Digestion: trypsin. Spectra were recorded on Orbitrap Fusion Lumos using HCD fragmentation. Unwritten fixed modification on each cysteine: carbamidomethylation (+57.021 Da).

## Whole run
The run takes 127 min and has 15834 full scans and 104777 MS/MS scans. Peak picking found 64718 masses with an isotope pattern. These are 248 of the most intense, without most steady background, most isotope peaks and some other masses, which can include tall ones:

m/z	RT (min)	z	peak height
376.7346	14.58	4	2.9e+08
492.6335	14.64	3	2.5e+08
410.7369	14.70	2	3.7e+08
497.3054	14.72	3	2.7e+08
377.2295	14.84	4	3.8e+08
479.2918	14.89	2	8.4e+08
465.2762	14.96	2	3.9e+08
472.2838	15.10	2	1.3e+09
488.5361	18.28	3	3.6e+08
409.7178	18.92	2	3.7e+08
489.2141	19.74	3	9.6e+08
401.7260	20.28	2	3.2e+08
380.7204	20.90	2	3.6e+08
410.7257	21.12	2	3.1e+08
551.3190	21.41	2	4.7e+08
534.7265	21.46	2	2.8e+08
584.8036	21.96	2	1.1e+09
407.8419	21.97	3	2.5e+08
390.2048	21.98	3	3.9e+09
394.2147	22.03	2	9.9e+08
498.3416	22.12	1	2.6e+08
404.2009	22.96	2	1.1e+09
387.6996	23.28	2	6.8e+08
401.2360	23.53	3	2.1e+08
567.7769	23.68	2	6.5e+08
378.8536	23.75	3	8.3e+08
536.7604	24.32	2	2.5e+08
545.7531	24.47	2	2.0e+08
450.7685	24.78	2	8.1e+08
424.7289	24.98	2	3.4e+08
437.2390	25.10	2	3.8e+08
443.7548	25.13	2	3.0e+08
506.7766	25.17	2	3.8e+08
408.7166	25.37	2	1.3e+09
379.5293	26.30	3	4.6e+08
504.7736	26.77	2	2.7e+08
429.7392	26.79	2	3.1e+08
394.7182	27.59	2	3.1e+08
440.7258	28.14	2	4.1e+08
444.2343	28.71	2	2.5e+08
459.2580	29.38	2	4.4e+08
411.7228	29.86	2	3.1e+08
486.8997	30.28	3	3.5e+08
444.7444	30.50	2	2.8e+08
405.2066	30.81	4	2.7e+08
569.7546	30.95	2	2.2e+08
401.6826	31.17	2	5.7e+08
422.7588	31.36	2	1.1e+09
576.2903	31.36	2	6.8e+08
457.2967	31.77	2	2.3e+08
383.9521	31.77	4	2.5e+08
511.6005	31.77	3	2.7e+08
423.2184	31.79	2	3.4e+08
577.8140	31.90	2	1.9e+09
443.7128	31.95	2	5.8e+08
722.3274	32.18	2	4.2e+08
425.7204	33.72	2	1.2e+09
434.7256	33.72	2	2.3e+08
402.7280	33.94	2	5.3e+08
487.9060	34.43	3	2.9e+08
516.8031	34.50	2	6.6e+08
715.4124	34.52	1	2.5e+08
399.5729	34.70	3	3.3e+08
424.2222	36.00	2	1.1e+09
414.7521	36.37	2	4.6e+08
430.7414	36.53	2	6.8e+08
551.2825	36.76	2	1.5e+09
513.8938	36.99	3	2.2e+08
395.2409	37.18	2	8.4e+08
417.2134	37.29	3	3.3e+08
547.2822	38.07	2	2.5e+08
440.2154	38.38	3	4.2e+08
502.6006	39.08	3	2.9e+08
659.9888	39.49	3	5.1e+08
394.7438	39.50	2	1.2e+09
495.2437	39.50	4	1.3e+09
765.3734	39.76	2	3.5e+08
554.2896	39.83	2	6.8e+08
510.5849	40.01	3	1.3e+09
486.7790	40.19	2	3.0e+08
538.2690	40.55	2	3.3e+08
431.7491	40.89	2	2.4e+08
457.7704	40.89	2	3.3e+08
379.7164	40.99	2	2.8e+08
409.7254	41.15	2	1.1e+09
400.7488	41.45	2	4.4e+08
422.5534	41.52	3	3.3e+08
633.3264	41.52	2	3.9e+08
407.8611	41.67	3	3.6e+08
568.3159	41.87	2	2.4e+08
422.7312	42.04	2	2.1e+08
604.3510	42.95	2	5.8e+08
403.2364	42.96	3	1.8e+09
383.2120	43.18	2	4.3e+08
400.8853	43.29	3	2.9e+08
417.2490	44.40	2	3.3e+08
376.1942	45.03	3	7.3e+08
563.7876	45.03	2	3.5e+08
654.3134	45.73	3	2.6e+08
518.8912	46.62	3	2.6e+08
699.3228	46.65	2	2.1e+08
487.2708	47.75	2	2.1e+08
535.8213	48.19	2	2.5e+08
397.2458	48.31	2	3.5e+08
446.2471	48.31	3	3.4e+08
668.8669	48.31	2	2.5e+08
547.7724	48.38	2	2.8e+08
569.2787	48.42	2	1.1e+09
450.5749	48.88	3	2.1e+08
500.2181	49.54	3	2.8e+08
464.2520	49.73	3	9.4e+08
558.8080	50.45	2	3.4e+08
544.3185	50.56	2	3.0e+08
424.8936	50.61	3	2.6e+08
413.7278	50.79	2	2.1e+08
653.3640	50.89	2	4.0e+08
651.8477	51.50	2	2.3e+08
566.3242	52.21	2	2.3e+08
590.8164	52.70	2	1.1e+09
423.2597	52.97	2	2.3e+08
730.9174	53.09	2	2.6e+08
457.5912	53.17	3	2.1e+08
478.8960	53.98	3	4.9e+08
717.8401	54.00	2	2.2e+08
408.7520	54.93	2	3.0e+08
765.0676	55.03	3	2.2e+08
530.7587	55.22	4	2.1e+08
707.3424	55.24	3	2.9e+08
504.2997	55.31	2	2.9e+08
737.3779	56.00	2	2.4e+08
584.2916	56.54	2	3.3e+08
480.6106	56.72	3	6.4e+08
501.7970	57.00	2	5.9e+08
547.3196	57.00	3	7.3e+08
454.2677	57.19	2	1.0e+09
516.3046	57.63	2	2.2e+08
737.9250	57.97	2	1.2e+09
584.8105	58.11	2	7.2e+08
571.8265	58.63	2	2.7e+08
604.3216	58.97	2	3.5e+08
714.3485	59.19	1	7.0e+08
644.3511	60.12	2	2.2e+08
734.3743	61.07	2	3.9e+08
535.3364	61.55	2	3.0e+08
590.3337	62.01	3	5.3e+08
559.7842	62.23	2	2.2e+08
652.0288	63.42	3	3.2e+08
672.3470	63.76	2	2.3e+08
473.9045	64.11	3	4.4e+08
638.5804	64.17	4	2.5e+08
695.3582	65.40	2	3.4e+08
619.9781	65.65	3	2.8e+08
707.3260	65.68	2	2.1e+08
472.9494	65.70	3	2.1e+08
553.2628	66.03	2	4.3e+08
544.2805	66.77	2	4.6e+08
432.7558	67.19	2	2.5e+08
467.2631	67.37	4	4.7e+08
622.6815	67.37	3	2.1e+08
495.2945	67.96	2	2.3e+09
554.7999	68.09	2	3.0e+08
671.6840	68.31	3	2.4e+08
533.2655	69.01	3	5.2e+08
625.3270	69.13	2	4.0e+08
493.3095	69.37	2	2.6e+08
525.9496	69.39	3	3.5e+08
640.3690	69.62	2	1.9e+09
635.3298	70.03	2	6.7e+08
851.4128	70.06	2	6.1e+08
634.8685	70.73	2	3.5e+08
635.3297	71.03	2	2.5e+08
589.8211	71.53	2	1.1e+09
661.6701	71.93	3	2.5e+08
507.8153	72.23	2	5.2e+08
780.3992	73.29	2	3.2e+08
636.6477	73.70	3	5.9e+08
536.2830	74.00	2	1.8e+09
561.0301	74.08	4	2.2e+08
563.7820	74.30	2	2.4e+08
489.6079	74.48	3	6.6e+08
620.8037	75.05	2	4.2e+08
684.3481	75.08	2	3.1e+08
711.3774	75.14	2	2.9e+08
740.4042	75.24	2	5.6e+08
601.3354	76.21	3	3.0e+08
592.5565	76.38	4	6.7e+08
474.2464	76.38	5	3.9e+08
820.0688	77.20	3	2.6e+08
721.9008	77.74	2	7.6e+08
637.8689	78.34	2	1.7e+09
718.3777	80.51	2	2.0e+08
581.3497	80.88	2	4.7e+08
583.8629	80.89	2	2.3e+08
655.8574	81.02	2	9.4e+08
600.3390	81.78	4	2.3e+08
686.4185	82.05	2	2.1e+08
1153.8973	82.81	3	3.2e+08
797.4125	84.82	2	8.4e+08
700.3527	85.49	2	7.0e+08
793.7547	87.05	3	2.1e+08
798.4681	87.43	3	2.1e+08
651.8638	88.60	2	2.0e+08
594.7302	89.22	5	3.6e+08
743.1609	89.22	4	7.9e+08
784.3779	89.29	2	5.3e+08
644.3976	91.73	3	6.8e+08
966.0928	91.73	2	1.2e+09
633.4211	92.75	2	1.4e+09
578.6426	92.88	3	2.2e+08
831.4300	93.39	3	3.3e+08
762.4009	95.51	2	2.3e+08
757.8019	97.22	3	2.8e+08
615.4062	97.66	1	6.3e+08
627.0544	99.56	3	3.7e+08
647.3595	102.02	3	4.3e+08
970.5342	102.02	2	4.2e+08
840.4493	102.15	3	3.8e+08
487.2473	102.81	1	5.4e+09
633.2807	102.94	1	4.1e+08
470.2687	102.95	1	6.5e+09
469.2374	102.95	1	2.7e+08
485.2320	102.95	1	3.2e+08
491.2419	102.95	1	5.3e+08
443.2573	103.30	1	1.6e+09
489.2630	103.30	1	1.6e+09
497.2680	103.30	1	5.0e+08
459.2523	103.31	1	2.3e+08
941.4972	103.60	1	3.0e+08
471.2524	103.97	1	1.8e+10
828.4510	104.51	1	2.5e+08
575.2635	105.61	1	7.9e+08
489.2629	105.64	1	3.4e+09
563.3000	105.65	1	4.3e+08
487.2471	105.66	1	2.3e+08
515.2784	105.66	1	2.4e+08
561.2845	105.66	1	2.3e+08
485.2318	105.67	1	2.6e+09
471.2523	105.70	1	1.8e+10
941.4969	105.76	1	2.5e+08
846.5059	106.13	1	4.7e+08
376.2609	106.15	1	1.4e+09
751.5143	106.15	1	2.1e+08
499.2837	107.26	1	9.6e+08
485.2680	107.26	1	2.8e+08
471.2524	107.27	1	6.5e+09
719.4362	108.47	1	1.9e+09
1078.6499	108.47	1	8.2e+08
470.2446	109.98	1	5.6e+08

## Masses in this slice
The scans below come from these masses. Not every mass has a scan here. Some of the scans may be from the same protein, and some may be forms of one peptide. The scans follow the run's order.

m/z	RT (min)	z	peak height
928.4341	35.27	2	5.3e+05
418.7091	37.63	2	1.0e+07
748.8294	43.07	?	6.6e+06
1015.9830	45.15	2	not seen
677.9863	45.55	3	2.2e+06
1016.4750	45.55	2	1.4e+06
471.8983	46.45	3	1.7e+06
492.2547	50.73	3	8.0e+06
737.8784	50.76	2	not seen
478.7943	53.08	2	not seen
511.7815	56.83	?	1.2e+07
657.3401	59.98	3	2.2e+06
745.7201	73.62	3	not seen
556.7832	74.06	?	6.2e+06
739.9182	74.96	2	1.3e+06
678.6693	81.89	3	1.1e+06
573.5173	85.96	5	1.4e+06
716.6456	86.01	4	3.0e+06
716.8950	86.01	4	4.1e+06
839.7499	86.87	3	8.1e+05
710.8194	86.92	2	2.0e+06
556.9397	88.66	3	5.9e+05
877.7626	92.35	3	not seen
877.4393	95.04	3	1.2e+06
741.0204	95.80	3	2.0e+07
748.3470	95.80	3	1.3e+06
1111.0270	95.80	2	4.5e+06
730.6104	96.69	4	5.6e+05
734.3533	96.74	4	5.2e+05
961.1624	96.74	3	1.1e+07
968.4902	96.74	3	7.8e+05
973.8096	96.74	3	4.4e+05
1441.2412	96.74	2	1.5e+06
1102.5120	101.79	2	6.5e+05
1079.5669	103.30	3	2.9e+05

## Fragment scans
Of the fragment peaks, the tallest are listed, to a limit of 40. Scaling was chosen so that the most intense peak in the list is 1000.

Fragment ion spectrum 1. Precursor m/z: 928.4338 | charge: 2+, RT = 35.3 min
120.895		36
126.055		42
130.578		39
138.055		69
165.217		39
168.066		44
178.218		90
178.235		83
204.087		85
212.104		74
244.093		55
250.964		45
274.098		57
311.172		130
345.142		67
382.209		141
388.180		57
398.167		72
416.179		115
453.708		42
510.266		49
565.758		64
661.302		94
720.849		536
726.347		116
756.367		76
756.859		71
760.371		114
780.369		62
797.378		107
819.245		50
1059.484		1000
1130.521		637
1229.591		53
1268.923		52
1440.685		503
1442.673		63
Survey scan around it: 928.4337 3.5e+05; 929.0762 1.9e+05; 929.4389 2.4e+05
Peptide: TDGAAPNVAPSDVGGGGGSNR (confidence 0.90)
Assigned peaks:
* 212.10 = int(PN)
* 244.09 = int(DGA)
* 311.17 = int(PNV)
* 345.14 = b4
* 382.21 = int(APNV)
* 398.17 = b5-H2O
* 416.18 = b5
* 565.76 = y13++
* 661.30 = y8
* 720.85 = y16++
* 726.35 = b8
* 756.37 = y17++
* 760.37 = y9
* 797.38 = b9
* 1059.48 = y12
* 1130.52 = y13
* 1229.59 = y14
* 1440.69 = y16

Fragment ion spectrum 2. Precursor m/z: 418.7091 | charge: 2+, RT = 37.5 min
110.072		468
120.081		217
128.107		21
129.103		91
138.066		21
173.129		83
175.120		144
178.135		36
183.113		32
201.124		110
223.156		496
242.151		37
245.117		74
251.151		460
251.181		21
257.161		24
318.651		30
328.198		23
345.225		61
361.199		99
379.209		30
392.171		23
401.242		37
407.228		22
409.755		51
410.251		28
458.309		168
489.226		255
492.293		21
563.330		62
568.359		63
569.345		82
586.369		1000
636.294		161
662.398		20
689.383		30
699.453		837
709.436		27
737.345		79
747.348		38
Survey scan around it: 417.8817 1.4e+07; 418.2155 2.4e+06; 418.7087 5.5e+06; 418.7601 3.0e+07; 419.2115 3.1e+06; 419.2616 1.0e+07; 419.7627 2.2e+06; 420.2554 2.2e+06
Peptide: VTFPCGR (confidence 0.98)
Assigned peaks:
* 120.08 = imm(F)
* 173.13 = a2
* 175.12 = y1
* 183.11 = b2-H2O
* 201.12 = b2
* 245.12 = y4++
* 318.65 = y5++
* 392.17 = y3
* 489.23 = y4
* 636.29 = y5
* 737.35 = y6

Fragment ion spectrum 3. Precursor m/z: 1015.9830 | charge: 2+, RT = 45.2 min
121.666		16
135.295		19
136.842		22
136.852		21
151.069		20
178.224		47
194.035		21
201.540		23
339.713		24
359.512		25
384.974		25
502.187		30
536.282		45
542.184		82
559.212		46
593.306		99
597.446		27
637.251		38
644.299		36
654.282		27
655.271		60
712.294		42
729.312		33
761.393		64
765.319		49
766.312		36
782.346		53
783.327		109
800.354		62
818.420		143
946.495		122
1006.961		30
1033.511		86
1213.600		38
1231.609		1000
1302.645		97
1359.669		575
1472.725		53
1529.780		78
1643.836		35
Peptide: DASNNGIGAPTSGAGPAGPYTR (confidence 0.99)
Assigned peaks:
* 502.19 = b5
* 536.28 = y4
* 542.18 = b6-NH3
* 559.21 = b6
* 593.31 = y5
* 654.28 = b7-H2O
* 655.27 = b7-NH3
* 712.29 = b8-NH3
* 729.31 = b8
* 761.39 = y7
* 782.35 = b9-H2O
* 783.33 = b9-NH3
* 800.35 = b9
* 818.42 = y8
* 1006.96 = precursor-H2O++
* 1033.51 = y11
* 1213.60 = y13-H2O
* 1231.61 = y13
* 1302.65 = y14
* 1359.67 = y15
* 1472.73 = y16
* 1529.78 = y17
* 1643.84 = y18

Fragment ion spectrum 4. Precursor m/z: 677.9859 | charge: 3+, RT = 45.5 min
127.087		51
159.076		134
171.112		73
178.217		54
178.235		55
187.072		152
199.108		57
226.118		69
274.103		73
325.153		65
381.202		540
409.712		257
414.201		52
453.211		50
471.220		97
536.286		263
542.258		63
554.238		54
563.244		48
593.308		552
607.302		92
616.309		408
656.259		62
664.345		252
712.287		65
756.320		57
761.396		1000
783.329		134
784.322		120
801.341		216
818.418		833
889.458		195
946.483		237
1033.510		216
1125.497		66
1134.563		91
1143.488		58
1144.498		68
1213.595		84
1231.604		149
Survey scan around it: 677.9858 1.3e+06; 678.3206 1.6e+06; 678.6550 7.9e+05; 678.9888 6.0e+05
Compared with scan 3, this peptide measures about 0.98 Da heavier. Shared peaks include that scan's y4, y5, y7, y8, y11 and y13. Moved by the same mass: that scan's b9 to 801.34.
Peptide: DASNN(+0.98)GIGAPTSGAGPAGPYTR (confidence 0.80); or DASN(+0.98)NGIGAPTSGAGPAGPYTR (confidence 0.15)
Assigned peaks (first sequence):
* 159.08 = a2
* 171.11 = int(GI)
* 187.07 = b2
* 199.11 = int(PT)
* 226.12 = int(GAP)
* 274.10 = b3
* 381.20 = y7++
* 409.71 = y8++
* 414.20 = int(PTSGA)
* 471.22 = int(PTSGAG)
* 536.29 = y4
* 593.31 = y5
* 607.30 = y13-H2O++
* 616.31 = y13++
* 656.26 = b7-NH3
* 664.35 = y6
* 712.29 = b8-H2O
* 761.40 = y7
* 783.33 = b9-H2O
* 784.32 = b9-NH3
* 801.34 = b9
* 818.42 = y8
* 889.46 = y9
* 946.48 = y10
* 1033.51 = y11
* 1125.50 = b13-H2O
* 1134.56 = y12
* 1143.49 = b13
* 1144.50 = b13 M+1
* 1213.60 = y13-H2O
* 1231.60 = y13

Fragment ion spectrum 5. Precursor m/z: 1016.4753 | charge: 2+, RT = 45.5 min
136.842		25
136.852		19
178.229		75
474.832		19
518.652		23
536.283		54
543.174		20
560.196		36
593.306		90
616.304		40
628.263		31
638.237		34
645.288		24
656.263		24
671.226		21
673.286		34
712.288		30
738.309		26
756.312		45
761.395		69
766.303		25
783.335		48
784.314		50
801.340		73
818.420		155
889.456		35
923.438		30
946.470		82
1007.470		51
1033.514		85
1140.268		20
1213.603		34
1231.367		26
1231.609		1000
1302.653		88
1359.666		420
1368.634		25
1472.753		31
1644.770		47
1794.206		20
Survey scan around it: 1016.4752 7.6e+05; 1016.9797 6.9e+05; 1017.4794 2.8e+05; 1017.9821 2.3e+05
Relative to scan 3, the neutral mass is about 0.98 Da heavier. Shared peaks include that scan's y5, y7, y8, y11, y13, y14, y15 and y16. Moved by the same mass: scan 3's b6 to 560.20, b9 to 801.34.
Peptide: DASNN(+0.98)GIGAPTSGAGPAGPYTR (confidence 0.65); or DASN(+0.98)NGIGAPTSGAGPAGPYTR (confidence 0.30)
Assigned peaks (first sequence):
* 536.28 = y4
* 543.17 = b6-NH3
* 560.20 = b6
* 593.31 = y5
* 616.30 = y13++
* 645.29 = a7
* 656.26 = b7-NH3
* 673.29 = b7
* 712.29 = b8-H2O
* 761.40 = y7
* 783.34 = b9-H2O
* 784.31 = b9-NH3
* 801.34 = b9
* 818.42 = y8
* 889.46 = y9
* 923.44 = y20++
* 946.47 = y10
* 1007.47 = precursor-H2O++
* 1033.51 = y11
* 1213.60 = y13-H2O
* 1231.61 = y13
* 1302.65 = y14
* 1359.67 = y15
* 1472.75 = y16

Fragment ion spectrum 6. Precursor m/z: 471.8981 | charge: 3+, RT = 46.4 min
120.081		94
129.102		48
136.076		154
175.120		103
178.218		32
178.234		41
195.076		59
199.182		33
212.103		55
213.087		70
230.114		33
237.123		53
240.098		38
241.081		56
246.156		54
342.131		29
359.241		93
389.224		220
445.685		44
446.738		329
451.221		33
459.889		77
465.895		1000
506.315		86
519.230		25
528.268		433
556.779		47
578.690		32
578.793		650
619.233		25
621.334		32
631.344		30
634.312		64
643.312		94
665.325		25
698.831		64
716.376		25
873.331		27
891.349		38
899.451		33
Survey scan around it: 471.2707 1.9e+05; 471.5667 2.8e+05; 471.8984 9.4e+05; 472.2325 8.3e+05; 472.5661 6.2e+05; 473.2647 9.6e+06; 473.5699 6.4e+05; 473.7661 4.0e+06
Peptide: QETYDRDFLAR (confidence 0.99)
Assigned peaks:
* 120.08 = imm(F)
* 136.08 = imm(Y)
* 175.12 = y1
* 230.11 = a2
* 240.10 = b2-H2O
* 241.08 = b2-NH3
* 246.16 = y2
* 342.13 = b3-NH3
* 359.24 = y3
* 389.22 = y6++
* 445.69 = b7-H2O++
* 446.74 = y7++
* 465.90 = precursor-H2O+++
* 506.32 = y4
* 519.23 = b8-H2O++
* 528.27 = y8++
* 578.79 = y9++
* 619.23 = b5-H2O
* 621.33 = y5
* 634.31 = y10-H2O++
* 643.31 = y10++
* 891.35 = b7-NH3

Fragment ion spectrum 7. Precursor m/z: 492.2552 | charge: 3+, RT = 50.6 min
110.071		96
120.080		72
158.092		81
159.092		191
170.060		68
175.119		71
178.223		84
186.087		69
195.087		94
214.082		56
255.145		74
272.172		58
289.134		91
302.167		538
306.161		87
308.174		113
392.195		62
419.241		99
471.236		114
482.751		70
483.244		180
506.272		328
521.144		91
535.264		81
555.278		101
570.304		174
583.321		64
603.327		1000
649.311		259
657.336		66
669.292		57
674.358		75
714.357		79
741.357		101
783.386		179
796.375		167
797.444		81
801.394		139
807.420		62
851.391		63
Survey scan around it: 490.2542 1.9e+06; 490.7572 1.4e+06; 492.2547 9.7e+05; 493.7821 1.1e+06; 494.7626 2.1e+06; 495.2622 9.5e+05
Peptide: GHIYVSGSAPSFPR (confidence 0.99)
Assigned peaks:
* 110.07 = imm(H)
* 120.08 = imm(F)
* 158.09 = y1-NH3
* 175.12 = y1
* 195.09 = b2
* 255.15 = y2-NH3
* 272.17 = y2
* 302.17 = y5++
* 308.17 = b3
* 392.20 = b8-H2O++
* 419.24 = y3
* 471.24 = b4
* 506.27 = y4
* 570.30 = b5
* 603.33 = y5
* 657.34 = b6
* 674.36 = y6
* 714.36 = b7
* 783.39 = b8-H2O
* 801.39 = b8

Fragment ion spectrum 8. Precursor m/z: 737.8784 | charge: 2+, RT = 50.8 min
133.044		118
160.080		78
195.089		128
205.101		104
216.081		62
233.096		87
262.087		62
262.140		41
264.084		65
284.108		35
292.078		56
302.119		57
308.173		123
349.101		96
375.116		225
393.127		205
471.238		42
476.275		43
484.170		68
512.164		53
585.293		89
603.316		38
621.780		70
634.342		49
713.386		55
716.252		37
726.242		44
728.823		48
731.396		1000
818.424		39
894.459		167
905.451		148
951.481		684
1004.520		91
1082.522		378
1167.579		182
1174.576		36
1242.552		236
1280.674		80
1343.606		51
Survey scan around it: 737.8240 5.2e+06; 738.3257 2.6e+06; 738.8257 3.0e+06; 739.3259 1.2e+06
Same neutral mass as scan 7, at another charge and at about the same time. The peaks in common include that scan's b2, b3, b4 and y5.
Peptide: GHIYVSGSAPSFPR (confidence 0.90)
Assigned peaks:
* 195.09 = b2
* 308.17 = b3
* 471.24 = b4
* 603.32 = y5
* 818.42 = y8
* 905.45 = y9
* 951.48 = b10-H2O
* 1004.52 = y10
* 1167.58 = y11
* 1280.67 = y12

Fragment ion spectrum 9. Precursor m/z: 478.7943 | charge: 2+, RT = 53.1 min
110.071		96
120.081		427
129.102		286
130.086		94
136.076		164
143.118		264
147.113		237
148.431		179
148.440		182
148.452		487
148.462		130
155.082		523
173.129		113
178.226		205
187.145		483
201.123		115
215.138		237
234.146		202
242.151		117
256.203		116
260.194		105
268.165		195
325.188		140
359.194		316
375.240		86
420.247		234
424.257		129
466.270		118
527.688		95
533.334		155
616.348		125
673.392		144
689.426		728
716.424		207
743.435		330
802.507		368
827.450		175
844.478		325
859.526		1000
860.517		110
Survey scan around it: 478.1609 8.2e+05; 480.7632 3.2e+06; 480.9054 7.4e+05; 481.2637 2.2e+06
Peptide: PGIGVISVSK (confidence 0.99)
Assigned peaks:
* 129.10 = y1-H2O
* 130.09 = y1-NH3
* 147.11 = y1
* 155.08 = b2
* 173.13 = int(IS-CO)
* 201.12 = int(IS)
* 234.15 = y2
* 268.17 = b3
* 325.19 = b4
* 420.25 = y4
* 424.26 = b5
* 533.33 = y5
* 689.43 = y7
* 802.51 = y8
* 859.53 = y9

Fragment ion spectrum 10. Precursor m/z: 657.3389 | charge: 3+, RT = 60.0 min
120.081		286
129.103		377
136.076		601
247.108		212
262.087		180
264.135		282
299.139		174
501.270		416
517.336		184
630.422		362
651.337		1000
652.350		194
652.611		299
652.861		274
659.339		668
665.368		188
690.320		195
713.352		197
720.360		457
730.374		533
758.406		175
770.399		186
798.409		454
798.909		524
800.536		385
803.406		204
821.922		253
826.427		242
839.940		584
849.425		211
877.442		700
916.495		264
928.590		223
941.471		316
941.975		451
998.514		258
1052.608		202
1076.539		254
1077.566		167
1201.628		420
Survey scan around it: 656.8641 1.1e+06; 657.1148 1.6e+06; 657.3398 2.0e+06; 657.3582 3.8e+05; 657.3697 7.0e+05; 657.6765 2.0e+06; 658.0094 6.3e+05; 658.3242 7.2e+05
Peptide: QYYSVKPLNFAGTPEQK (confidence 0.99)
Assigned peaks:
* 120.08 = imm(F)
* 129.10 = y1-H2O
* 136.08 = imm(Y)
* 264.14 = a2
* 501.27 = y4
* 651.34 = precursor-H2O+++
* 659.34 = y6
* 665.37 = y12++
* 713.35 = y7-NH3
* 730.37 = y7
* 758.41 = y14++
* 839.94 = y15++
* 849.43 = b7-NH3
* 877.44 = y8
* 1076.54 = b9-NH3
* 1201.63 = y11

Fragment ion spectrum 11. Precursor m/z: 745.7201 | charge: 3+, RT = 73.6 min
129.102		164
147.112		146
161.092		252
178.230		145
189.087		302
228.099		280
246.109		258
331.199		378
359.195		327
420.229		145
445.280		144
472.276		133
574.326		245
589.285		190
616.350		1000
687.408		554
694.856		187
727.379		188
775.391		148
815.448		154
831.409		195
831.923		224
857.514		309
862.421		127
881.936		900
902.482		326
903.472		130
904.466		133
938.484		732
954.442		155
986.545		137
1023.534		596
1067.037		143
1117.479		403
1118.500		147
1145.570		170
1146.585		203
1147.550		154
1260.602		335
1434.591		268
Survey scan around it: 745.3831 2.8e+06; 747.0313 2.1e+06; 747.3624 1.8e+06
Peptide: TSGLITCLKN(+0.98)GWSAQPVCIK selected as M+1 (confidence 0.90)
Assigned peaks:
* 129.10 = y1-H2O
* 147.11 = y1
* 161.09 = a2
* 189.09 = b2
* 228.10 = b3-H2O
* 246.11 = b3
* 331.20 = a4
* 359.20 = b4
* 420.23 = y3
* 472.28 = b5
* 616.35 = y5
* 694.86 = y12++
* 727.38 = y6-NH3
* 815.45 = y7
* 831.41 = y14++
* 881.94 = y15++
* 902.48 = y8
* 938.48 = y16++
* 1023.53 = y18++
* 1067.04 = y19++
* 1145.57 = y10
* 1146.59 = b11
* 1260.60 = y11

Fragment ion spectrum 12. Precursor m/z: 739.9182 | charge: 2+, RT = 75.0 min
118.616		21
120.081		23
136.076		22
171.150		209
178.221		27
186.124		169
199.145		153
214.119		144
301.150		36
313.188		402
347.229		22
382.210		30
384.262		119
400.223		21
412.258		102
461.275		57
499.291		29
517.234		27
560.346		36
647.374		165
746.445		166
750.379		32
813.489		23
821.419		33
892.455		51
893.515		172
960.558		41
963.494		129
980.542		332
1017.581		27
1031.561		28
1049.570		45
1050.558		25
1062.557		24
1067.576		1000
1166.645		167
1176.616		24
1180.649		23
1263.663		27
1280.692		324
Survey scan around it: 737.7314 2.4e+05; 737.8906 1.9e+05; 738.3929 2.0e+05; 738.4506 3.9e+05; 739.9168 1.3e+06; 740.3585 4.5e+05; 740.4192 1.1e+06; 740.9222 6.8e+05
Peptide: VVNVSSFVSVNSLK (confidence 0.99)
Assigned peaks:
* 120.08 = imm(F)
* 171.15 = a2
* 186.12 = int(VN-CO)
* 199.15 = b2
* 214.12 = int(VN)
* 301.15 = int(NVS)
* 313.19 = b3
* 347.23 = y3
* 384.26 = a4
* 400.22 = int(VNVS)
* 412.26 = b4
* 461.28 = y4
* 499.29 = b5
* 560.35 = y5
* 647.37 = y6
* 746.45 = y7
* 893.52 = y8
* 980.54 = y9
* 1049.57 = y10-H2O
* 1050.56 = y10-NH3
* 1067.58 = y10
* 1166.65 = y11
* 1263.66 = y12-NH3
* 1280.69 = y12

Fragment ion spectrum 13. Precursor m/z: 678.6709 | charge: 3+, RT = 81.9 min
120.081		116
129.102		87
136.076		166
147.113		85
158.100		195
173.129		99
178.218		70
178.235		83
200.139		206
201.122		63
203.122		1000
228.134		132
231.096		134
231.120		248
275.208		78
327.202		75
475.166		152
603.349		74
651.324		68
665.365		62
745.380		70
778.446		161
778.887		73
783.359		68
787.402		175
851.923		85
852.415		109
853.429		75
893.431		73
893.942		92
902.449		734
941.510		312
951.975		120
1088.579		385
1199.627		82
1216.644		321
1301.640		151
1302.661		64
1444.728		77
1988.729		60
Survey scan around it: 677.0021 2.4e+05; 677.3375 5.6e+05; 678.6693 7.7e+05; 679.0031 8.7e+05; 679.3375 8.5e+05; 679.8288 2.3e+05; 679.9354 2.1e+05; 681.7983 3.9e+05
Peptide: MVTEEDIQFYVQEFKK (confidence 0.99)
Assigned peaks:
* 120.08 = imm(F)
* 129.10 = y1-H2O
* 136.08 = imm(Y)
* 147.11 = y1
* 173.13 = int(VT-CO)
* 200.14 = int(VQ-CO)
* 201.12 = int(VT)
* 203.12 = a2
* 228.13 = int(VQ)
* 231.10 = int(TE)
* 231.12 = b2
* 275.21 = y2
* 475.17 = int(TEED)
* 665.37 = y10++
* 778.45 = y6
* 778.89 = y12-NH3++
* 787.40 = y12++
* 851.92 = y13++
* 893.43 = y14-H2O++
* 893.94 = y14-NH3++
* 902.45 = y14++
* 941.51 = y7
* 951.98 = y15++
* 1088.58 = y8
* 1216.64 = y9

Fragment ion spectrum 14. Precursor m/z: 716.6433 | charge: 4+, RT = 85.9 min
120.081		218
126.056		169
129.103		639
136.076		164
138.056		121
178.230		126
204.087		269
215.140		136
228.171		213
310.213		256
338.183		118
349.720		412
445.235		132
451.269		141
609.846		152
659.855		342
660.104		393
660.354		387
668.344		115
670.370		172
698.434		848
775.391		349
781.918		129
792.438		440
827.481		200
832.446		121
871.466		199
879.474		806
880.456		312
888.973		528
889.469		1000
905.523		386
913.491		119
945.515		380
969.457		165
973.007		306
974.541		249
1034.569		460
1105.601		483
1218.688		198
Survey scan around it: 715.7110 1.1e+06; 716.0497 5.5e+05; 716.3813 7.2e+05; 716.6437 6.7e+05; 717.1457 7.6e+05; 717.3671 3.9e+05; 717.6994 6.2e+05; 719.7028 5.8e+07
Peptide: VKPQQLVQHFEIDVDIFEPQGIRK (confidence 0.90)
Assigned peaks:
* 120.08 = imm(F)
* 129.10 = y1-H2O
* 228.17 = b2
* 349.72 = y6++
* 659.86 = y22++++
* 660.10 = y22++++ M+1
* 660.35 = y22++++ M+2
* 698.43 = y6
* 781.92 = b13++
* 827.48 = y7
* 879.47 = y22+++
* 880.46 = b15-NH3++
* 888.97 = b15++
* 889.47 = b15++ M+1
* 945.52 = b16++
* 974.54 = y8

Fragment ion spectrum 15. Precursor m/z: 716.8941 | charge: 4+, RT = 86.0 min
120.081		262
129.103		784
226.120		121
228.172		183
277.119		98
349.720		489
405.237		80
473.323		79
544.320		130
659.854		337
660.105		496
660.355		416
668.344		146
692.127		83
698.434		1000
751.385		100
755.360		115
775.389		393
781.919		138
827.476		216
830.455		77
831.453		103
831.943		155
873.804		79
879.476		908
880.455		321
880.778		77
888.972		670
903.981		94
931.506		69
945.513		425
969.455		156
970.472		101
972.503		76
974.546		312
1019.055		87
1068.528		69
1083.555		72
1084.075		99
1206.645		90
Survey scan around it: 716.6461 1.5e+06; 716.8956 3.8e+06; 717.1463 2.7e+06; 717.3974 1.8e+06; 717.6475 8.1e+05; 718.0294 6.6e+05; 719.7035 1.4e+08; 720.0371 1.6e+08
Peptide: VKPQQLVQHFEIDVDIFEPQGIRK selected as M+1 (confidence 0.90)
Assigned peaks:
* 120.08 = imm(F)
* 129.10 = y1-H2O
* 226.12 = int(PQ)
* 228.17 = b2
* 277.12 = int(FE)
* 349.72 = y6++
* 405.24 = y7-H2O++
* 473.32 = y4
* 544.32 = y9++
* 659.85 = y22++++
* 660.11 = y22++++ M+1
* 660.36 = y22++++ M+2
* 698.43 = y6
* 781.92 = b13++
* 827.48 = y7
* 831.45 = b14++
* 879.48 = y22+++
* 880.46 = b15-NH3++
* 888.97 = b15++
* 945.51 = b16++
* 974.55 = y8
* 1019.06 = b17++

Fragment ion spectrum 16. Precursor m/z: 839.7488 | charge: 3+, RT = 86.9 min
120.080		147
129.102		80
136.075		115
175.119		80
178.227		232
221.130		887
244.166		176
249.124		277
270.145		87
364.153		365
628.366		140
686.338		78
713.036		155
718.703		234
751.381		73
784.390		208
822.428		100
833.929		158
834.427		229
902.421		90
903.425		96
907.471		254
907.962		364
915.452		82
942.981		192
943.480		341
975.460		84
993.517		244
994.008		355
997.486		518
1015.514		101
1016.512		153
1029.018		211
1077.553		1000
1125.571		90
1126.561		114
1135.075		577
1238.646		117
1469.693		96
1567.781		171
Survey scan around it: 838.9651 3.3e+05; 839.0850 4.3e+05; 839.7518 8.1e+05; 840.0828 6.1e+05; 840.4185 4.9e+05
Peptide: TFDPATAFVVDDLKPNTEYAFR (confidence 0.99)
Assigned peaks:
* 120.08 = imm(F)
* 136.08 = imm(Y)
* 175.12 = y1
* 221.13 = a2
* 249.12 = b2
* 270.15 = int(PAT)
* 364.15 = b3
* 718.70 = y19+++
* 784.39 = y13++
* 833.93 = y14++
* 834.43 = y14++ M+1
* 907.47 = y15++
* 907.96 = b17-H2O++
* 942.98 = y16++
* 943.48 = y16++ M+1
* 993.52 = y17++
* 997.49 = y8
* 1029.02 = y18++
* 1077.55 = y19++
* 1125.57 = y9
* 1126.56 = y20-NH3++
* 1135.08 = y20++
* 1238.65 = y10
* 1567.78 = y13

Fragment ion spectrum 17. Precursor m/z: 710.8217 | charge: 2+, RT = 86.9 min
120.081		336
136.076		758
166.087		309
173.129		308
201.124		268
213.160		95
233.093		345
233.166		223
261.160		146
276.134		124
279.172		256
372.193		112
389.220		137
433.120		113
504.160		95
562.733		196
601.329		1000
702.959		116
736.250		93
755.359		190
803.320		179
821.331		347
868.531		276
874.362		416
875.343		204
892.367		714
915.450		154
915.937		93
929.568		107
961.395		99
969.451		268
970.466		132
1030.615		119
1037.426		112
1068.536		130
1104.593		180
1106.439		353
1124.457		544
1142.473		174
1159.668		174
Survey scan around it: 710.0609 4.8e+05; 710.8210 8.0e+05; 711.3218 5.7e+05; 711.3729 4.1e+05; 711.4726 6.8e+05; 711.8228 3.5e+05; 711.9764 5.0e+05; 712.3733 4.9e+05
Peptide: QFISDDDAYSIF (confidence 0.99)
Assigned peaks:
* 120.08 = imm(F)
* 136.08 = imm(Y)
* 166.09 = y1
* 173.13 = int(IS-CO)
* 201.12 = int(IS)
* 261.16 = y2-H2O
* 276.13 = b2
* 279.17 = y2
* 372.19 = b3-NH3
* 389.22 = b3
* 433.12 = int(SDDD)
* 803.32 = b7-H2O
* 821.33 = b7
* 874.36 = b8-H2O
* 875.34 = b8-NH3
* 892.37 = b8
* 1037.43 = b9-H2O
* 1124.46 = b10-H2O
* 1142.47 = b10

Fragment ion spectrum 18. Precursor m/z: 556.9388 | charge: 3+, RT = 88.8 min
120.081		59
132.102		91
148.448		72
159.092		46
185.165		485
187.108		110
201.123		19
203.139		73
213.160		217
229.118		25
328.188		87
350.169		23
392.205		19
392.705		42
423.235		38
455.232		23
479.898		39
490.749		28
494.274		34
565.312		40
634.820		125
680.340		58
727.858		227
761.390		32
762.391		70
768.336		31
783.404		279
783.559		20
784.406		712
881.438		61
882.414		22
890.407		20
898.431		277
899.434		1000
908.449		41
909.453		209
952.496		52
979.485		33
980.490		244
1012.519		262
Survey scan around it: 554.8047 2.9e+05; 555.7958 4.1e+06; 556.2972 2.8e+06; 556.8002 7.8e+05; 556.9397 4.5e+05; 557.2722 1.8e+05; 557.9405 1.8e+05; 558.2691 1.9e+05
Peptide: DVWGIEGPIDAAFTR and a sodium ion in place of a proton (+21.982 Da), position not fixed by the fragments (confidence 0.40)
Assigned peaks:
* 120.08 = imm(F)
* 159.09 = imm(W)
* 187.11 = a2
* 423.24 = y3
* 494.27 = y4
* 565.31 = y5
* 634.82 = y12++
* 680.34 = y6
* 727.86 = y13++

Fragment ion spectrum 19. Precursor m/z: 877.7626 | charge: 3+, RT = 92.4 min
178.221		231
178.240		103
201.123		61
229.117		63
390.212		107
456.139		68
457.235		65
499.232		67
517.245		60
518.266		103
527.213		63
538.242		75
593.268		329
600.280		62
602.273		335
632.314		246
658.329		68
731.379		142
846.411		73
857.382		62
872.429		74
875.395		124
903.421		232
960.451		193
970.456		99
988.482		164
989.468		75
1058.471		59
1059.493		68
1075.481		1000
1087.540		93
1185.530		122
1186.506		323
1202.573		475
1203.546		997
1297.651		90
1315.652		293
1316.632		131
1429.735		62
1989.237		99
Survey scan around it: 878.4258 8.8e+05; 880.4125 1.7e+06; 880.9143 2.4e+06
Peptide: AGTTWTQEIVDLIQN(+0.98)GGDVNQSQR (confidence 0.99)
Assigned peaks:
* 201.12 = int(DL-CO)
* 229.12 = int(DL)
* 390.21 = y3
* 499.23 = b5-H2O
* 517.25 = b5
* 518.27 = y4
* 538.24 = y10++
* 593.27 = y11-H2O++
* 600.28 = b6-H2O
* 602.27 = y11++
* 632.31 = y5
* 731.38 = y6
* 846.41 = y7
* 857.38 = b8-H2O
* 875.40 = b8
* 903.42 = y8
* 960.45 = y9
* 970.46 = b9-H2O
* 988.48 = b9
* 1058.47 = y10-NH3
* 1075.48 = y10
* 1087.54 = b10
* 1185.53 = b11-NH3
* 1186.51 = y11-NH3
* 1202.57 = b11
* 1203.55 = y11
* 1297.65 = b12-H2O
* 1315.65 = b12
* 1316.63 = y12

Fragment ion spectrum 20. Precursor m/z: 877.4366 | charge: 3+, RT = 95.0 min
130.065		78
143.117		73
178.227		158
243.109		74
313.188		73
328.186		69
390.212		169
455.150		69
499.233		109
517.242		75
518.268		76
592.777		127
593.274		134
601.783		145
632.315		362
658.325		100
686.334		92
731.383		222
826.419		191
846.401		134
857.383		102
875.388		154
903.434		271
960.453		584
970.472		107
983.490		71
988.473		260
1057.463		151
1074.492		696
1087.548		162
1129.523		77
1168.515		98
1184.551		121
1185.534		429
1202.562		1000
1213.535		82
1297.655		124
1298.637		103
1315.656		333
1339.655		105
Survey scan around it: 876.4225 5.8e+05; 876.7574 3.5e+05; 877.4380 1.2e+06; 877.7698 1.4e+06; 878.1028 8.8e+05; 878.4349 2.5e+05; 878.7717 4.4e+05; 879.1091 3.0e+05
Against scan 19, the neutral mass is about 0.98 Da lighter. Recurring here: scan 19's b12, y3, y4, y5, y6, y7, y8 and y9. Moved by the same mass, divided by the ion's charge: that scan's y10 to 1074.49, y11++ to 601.78.
Peptide: AGTTWTQEIVDLIQNGGDVNQSQR (confidence 0.99)
Assigned peaks:
* 243.11 = int(QN)
* 328.19 = int(IVD)
* 390.21 = y3
* 499.23 = b5-H2O
* 517.24 = b5
* 518.27 = y4
* 592.78 = y11-H2O++
* 593.27 = y11-NH3++
* 601.78 = y11++
* 632.32 = y5
* 658.33 = y12++
* 731.38 = y6
* 846.40 = y7
* 857.38 = b8-H2O
* 875.39 = b8
* 903.43 = y8
* 960.45 = y9
* 970.47 = b9-H2O
* 988.47 = b9
* 1057.46 = y10-NH3
* 1074.49 = y10
* 1087.55 = b10
* 1184.55 = b11-H2O
* 1185.53 = b11-NH3
* 1202.56 = b11
* 1297.66 = b12-H2O
* 1298.64 = b12-NH3
* 1315.66 = b12

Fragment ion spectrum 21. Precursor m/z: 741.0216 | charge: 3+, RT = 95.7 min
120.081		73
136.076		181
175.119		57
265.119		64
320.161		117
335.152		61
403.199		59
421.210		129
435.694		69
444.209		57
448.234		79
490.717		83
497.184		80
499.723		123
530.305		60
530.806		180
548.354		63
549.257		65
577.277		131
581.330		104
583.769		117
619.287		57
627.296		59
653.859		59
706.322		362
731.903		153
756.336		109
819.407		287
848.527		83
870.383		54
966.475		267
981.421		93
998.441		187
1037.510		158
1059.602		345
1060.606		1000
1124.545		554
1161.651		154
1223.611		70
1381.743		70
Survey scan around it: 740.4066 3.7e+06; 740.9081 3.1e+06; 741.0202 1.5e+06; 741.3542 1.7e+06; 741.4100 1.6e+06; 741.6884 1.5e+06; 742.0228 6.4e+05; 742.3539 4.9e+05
Peptide: QPAGCLENQVSAFLEEICR (confidence 0.99)
Assigned peaks:
* 120.08 = imm(F)
* 175.12 = y1
* 335.15 = y2
* 448.23 = y3
* 497.18 = b5-NH3
* 577.28 = y4
* 627.30 = b6
* 706.32 = y5
* 756.34 = b7
* 819.41 = y6
* 870.38 = b8
* 966.48 = y7
* 981.42 = b9-NH3
* 998.44 = b9
* 1037.51 = y8
* 1124.55 = y9
* 1223.61 = y10
Apparently also in the isolation window: VGYTPDWIFLLR [z=2] - b3 320.16, b4 421.21, y4 548.35, y8 1059.60

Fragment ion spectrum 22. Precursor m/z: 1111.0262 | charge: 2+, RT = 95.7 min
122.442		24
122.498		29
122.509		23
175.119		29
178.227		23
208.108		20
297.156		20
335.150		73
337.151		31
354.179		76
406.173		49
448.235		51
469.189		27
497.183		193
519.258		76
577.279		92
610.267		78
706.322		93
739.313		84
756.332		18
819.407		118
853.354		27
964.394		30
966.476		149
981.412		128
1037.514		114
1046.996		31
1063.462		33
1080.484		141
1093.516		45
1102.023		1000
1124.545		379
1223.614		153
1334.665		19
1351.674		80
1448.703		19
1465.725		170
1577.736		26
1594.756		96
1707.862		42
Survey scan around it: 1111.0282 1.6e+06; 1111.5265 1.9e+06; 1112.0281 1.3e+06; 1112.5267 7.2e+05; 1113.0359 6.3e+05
The same neutral mass as scan 21, in a different charge state and at about the same time. The peaks in common include scan 21's y3, y4, y5, y6, y7, y8, y9 and y10.
Peptide: QPAGCLENQVSAFLEEICR (confidence 0.99)
Assigned peaks:
* 175.12 = y1
* 208.11 = b2-H2O
* 297.16 = b3
* 335.15 = y2
* 337.15 = b4-NH3
* 354.18 = b4
* 448.24 = y3
* 497.18 = b5-NH3
* 577.28 = y4
* 610.27 = b6-NH3
* 706.32 = y5
* 739.31 = b7-NH3
* 756.33 = b7
* 819.41 = y6
* 853.35 = b8-NH3
* 966.48 = y7
* 981.41 = b9-NH3
* 1037.51 = y8
* 1047.00 = y18++
* 1080.48 = b10-NH3
* 1102.02 = precursor-H2O++
* 1124.55 = y9
* 1223.61 = y10
* 1351.67 = y11
* 1465.73 = y12
* 1577.74 = y13-NH3
* 1594.76 = y13

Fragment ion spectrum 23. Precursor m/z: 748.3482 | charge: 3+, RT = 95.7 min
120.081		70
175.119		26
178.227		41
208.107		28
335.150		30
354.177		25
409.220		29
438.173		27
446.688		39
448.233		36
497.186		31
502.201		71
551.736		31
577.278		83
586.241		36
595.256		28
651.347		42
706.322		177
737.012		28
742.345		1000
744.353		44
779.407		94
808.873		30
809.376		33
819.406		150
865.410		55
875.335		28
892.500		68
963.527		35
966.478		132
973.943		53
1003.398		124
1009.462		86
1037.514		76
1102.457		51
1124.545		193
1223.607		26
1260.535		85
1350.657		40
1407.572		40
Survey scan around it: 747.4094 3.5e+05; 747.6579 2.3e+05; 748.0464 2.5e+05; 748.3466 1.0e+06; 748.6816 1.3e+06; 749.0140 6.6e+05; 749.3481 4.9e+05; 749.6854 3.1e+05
Relative to scan 21, the neutral mass is about 21.98 Da heavier. The peaks in common include scan 21's y3, y4, y5, y6, y7, y8, y9 and y10.
Peptide: QPAGCLENQVSAFLEEICR and a sodium ion in place of a proton (+21.982 Da), position not fixed by the fragments (confidence 0.90)
Assigned peaks:
* 120.08 = imm(F)
* 175.12 = y1
* 208.11 = b2-H2O
* 335.15 = y2
* 354.18 = b4
* 448.23 = y3
* 497.19 = b5-NH3
* 577.28 = y4
* 706.32 = y5
* 742.35 = precursor-H2O+++
* 808.87 = y13++
* 809.38 = y13++ M+1
* 819.41 = y6
* 865.41 = y14++
* 875.34 = b8-NH3
* 966.48 = y7
* 973.94 = y16++
* 1003.40 = b9-NH3
* 1009.46 = y17++
* 1037.51 = y8
* 1102.46 = b10-NH3
* 1124.55 = y9
* 1223.61 = y10
* 1260.54 = b12-NH3

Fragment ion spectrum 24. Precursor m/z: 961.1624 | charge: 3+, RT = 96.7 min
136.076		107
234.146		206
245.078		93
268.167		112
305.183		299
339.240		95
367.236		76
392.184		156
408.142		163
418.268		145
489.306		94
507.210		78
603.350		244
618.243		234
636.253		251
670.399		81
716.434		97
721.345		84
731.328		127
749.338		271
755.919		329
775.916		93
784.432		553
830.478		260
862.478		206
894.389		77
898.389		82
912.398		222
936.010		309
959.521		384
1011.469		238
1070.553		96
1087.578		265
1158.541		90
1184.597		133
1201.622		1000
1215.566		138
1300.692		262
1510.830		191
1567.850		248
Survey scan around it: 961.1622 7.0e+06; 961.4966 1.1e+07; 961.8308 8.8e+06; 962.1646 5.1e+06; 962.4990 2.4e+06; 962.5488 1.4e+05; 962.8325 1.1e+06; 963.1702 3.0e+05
Peptide: EDYLDIYVFGVGPLVNQENINALASK (confidence 0.99)
Assigned peaks:
* 136.08 = imm(Y)
* 234.15 = y2
* 245.08 = b2
* 268.17 = int(GPL)
* 305.18 = y3
* 367.24 = int(VGPL)
* 392.18 = int(DYL)
* 408.14 = b3
* 418.27 = y4
* 489.31 = y5
* 507.21 = int(DYLD)
* 603.35 = y6
* 618.24 = b5-H2O
* 636.25 = b5
* 716.43 = y7
* 721.35 = a6
* 731.33 = b6-H2O
* 749.34 = b6
* 755.92 = y14++
* 775.92 = y15-NH3++
* 784.43 = y15++
* 830.48 = y8
* 862.48 = y17++
* 894.39 = b7-H2O
* 912.40 = b7
* 936.01 = y18++
* 959.52 = y9
* 1011.47 = b8
* 1070.55 = y10-NH3
* 1087.58 = y10
* 1158.54 = b9
* 1184.60 = y11-NH3
* 1201.62 = y11
* 1215.57 = b10
* 1300.69 = y12
* 1510.83 = y14
* 1567.85 = y15

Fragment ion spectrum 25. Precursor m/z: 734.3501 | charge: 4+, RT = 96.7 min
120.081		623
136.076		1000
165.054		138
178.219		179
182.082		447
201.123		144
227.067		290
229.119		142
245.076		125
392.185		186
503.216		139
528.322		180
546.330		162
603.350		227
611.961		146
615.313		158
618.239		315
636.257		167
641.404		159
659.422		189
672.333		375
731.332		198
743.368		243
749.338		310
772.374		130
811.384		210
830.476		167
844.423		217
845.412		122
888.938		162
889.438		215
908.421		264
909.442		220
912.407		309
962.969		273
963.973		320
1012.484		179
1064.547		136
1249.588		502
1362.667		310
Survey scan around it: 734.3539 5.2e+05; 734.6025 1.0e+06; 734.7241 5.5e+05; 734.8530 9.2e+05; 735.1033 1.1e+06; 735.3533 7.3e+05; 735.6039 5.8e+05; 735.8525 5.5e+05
Peptide: EDYLDIYVFGVGPLVNQENINALASK with an iron(III) ion in place of three protons (+52.911 Da); the site is not settled (confidence 0.40)
Assigned peaks:
* 120.08 = imm(F)
* 136.08 = imm(Y)
* 201.12 = y4-NH3++
* 227.07 = b2-H2O
* 229.12 = int(LD)
* 245.08 = b2
* 392.19 = int(DYL)
* 503.22 = b4-H2O
* 603.35 = y6
* 618.24 = b5-H2O
* 636.26 = b5
* 731.33 = b6-H2O
* 749.34 = b6
* 830.48 = y8
* 888.94 = y17++
* 889.44 = y17++ M+1
* 912.41 = b7

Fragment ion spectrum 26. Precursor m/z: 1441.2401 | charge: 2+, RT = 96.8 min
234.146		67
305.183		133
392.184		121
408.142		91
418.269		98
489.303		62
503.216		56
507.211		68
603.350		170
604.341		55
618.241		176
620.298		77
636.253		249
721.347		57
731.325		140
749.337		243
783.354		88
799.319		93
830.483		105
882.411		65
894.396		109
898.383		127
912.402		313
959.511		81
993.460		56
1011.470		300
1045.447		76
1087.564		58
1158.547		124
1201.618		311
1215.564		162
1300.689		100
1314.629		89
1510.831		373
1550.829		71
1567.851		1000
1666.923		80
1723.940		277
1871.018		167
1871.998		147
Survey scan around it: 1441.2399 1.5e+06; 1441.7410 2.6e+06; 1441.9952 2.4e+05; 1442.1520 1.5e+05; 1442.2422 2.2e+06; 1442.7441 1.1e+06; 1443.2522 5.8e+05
The same neutral mass as scan 24, at another charge and at about the same time. Shared peaks include scan 24's y5, y6, y8, y9, y11, y12, y14 and y15.
Peptide: EDYLDIYVFGVGPLVNQENINALASK (confidence 0.99)
Assigned peaks:
* 234.15 = y2
* 305.18 = y3
* 392.18 = int(DYL)
* 408.14 = b3
* 418.27 = y4
* 489.30 = y5
* 503.22 = b4-H2O
* 507.21 = int(DYLD)
* 603.35 = y6
* 618.24 = b5-H2O
* 636.25 = b5
* 721.35 = a6
* 731.33 = b6-H2O
* 749.34 = b6
* 830.48 = y8
* 894.40 = b7-H2O
* 912.40 = b7
* 959.51 = y9
* 993.46 = b8-H2O
* 1011.47 = b8
* 1158.55 = b9
* 1201.62 = y11
* 1215.56 = b10
* 1300.69 = y12
* 1314.63 = b11
* 1510.83 = y14
* 1550.83 = y15-NH3
* 1567.85 = y15
* 1666.92 = y16
* 1723.94 = y17
* 1871.02 = y18

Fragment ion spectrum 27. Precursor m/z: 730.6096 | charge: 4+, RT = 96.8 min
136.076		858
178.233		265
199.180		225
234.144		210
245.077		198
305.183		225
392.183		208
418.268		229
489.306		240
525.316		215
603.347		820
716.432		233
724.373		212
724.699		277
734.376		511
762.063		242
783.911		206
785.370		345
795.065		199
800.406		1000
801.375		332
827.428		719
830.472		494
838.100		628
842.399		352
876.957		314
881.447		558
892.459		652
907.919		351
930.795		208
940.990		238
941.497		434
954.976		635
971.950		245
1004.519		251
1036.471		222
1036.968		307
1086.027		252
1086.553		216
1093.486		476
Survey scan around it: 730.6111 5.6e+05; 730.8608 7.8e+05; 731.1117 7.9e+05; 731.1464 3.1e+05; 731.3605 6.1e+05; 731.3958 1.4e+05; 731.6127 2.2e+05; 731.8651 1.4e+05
Peptide: EDYLDIYVFGVGPLVNQENINALASK with a calcium ion in place of two protons (+37.947 Da); the site is not settled (confidence 0.40)
Assigned peaks:
* 136.08 = imm(Y)
* 234.14 = y2
* 245.08 = b2
* 305.18 = y3
* 392.18 = int(DYL)
* 418.27 = y4
* 489.31 = y5
* 603.35 = y6
* 716.43 = y7
* 830.47 = y8
* 881.45 = y17++
* 954.98 = y18++
* 1004.52 = y19++
* 1086.03 = y20++

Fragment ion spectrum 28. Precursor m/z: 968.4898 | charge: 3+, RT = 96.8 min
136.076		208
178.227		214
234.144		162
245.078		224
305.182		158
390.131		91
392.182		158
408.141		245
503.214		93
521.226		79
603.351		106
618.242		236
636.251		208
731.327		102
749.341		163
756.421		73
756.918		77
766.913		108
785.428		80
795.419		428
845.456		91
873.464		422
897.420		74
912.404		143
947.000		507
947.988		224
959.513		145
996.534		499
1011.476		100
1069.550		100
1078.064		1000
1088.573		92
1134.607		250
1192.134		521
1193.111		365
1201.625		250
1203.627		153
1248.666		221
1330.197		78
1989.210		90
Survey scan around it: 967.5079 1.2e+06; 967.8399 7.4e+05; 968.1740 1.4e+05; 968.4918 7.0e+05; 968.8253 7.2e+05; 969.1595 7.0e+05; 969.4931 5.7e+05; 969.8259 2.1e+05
Peptide: no reliable match

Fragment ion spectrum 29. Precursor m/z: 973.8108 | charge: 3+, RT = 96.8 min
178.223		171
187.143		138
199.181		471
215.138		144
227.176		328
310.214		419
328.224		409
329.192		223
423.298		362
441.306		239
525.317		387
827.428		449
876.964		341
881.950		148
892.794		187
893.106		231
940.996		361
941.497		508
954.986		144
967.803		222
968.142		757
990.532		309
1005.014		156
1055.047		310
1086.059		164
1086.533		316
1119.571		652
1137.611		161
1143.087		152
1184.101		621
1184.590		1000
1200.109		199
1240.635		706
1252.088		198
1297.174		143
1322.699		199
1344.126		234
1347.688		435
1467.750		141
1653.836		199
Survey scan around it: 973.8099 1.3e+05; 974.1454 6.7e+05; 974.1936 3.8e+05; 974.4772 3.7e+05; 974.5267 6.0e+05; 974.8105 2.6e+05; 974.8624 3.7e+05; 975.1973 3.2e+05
Peptide: GNFSSFMQKEIFEQPESVVNTMRGR selected as M+1 (confidence 0.35)
Assigned peaks:
* 881.95 = y15++
* 967.80 = precursor-NH3+++
* 968.14 = precursor-NH3+++ M+1
* 1344.13 = b23++

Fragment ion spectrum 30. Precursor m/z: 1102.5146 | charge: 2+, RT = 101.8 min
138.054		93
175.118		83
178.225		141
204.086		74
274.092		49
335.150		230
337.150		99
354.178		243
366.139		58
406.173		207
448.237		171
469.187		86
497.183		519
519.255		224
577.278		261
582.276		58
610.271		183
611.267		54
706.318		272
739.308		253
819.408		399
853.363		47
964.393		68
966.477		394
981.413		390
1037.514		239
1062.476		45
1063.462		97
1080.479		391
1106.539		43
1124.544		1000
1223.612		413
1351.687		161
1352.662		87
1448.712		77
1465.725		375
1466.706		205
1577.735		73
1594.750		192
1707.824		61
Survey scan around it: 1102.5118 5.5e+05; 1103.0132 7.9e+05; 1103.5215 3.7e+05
Against scan 22, the neutral mass is about 17.02 Da lighter. Shared peaks include scan 22's y6, y7, y8, y9, y10, y11, y12 and y13. Moved by the same mass: that scan's b4 to 337.15, b7 to 739.31.
Peptide: (-17.03)-QPAGCLENQVSAFLEEICR (confidence 0.99)
Assigned peaks:
* 175.12 = y1
* 335.15 = y2
* 337.15 = b4
* 448.24 = y3
* 469.19 = a5
* 497.18 = b5
* 577.28 = y4
* 582.28 = a6
* 610.27 = b6
* 706.32 = y5
* 739.31 = b7
* 819.41 = y6
* 853.36 = b8
* 964.39 = b9-NH3
* 966.48 = y7
* 981.41 = b9
* 1037.51 = y8
* 1062.48 = b10-H2O
* 1063.46 = b10-NH3
* 1080.48 = b10
* 1106.54 = y9-H2O
* 1124.54 = y9
* 1223.61 = y10
* 1351.69 = y11
* 1448.71 = y12-NH3
* 1465.73 = y12
* 1577.74 = y13-NH3
* 1594.75 = y13
* 1707.82 = y14

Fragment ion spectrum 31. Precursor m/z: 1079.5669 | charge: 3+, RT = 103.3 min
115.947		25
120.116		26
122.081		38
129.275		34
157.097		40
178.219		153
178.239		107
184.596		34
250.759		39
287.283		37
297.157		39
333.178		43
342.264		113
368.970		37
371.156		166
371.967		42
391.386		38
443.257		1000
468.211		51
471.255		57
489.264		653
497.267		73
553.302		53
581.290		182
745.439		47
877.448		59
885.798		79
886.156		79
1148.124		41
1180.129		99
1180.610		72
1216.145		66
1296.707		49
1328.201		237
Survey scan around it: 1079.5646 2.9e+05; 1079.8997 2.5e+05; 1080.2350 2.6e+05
Peptide: SPADPIPQAPAM(+15.99)SIETTAYGLLHLLLWEGK selected as M+1 (confidence 0.60)
Assigned peaks:
* 157.10 = a2
* 297.16 = int(PQA)
* 333.18 = y3
* 371.16 = b4
* 468.21 = b5
* 553.30 = a6
* 581.29 = b6
* 877.45 = b9
* 1148.12 = y21-CH4SO++
* 1180.13 = y21++
* 1328.20 = y24++

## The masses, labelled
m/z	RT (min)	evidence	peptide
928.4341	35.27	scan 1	TDGAAPNVAPSDVGGGGGSNR
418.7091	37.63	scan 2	VTFPCGR
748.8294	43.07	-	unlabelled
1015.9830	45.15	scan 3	DASNNGIGAPTSGAGPAGPYTR
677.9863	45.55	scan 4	DASNN(+0.98)GIGAPTSGAGPAGPYTR (site uncertain)
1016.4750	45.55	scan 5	DASNN(+0.98)GIGAPTSGAGPAGPYTR (site uncertain)
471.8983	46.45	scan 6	QETYDRDFLAR
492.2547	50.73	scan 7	GHIYVSGSAPSFPR
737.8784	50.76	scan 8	GHIYVSGSAPSFPR
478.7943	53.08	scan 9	PGIGVISVSK
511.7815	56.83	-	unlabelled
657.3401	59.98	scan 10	QYYSVKPLNFAGTPEQK
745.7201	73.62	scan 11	TSGLITCLKN(+0.98)GWSAQPVCIK selected as M+1
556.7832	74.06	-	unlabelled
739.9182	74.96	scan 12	VVNVSSFVSVNSLK
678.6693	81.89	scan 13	MVTEEDIQFYVQEFKK
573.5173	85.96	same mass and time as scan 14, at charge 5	VKPQQLVQHFEIDVDIFEPQGIRK
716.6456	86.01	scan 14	VKPQQLVQHFEIDVDIFEPQGIRK
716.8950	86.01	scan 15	VKPQQLVQHFEIDVDIFEPQGIRK selected as M+1
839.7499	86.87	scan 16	TFDPATAFVVDDLKPNTEYAFR
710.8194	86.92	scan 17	QFISDDDAYSIF
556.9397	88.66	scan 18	DVWGIEGPIDAAFTR with a sodium ion in place of a proton (+21.982 Da) (unlocalised) (only a guess)
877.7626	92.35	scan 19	AGTTWTQEIVDLIQN(+0.98)GGDVNQSQR
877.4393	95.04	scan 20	AGTTWTQEIVDLIQNGGDVNQSQR
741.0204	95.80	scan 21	QPAGCLENQVSAFLEEICR
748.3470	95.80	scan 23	QPAGCLENQVSAFLEEICR, carrying a sodium ion in place of a proton (+21.982 Da) at an undetermined site
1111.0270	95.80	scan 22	QPAGCLENQVSAFLEEICR
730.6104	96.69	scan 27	EDYLDIYVFGVGPLVNQENINALASK plus a calcium ion in place of two protons (+37.947 Da), site not determined (only a guess)
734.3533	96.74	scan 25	EDYLDIYVFGVGPLVNQENINALASK and an iron(III) ion in place of three protons (+52.911 Da), position not fixed by the fragments (only a guess)
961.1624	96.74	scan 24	EDYLDIYVFGVGPLVNQENINALASK
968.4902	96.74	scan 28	unlabelled
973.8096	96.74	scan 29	GNFSSFMQKEIFEQPESVVNTMRGR selected as M+1 (only a guess)
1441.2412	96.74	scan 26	EDYLDIYVFGVGPLVNQENINALASK
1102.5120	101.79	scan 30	(-17.03)-QPAGCLENQVSAFLEEICR
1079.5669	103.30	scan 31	SPADPIPQAPAM(+15.99)SIETTAYGLLHLLLWEGK selected as M+1 (uncertain)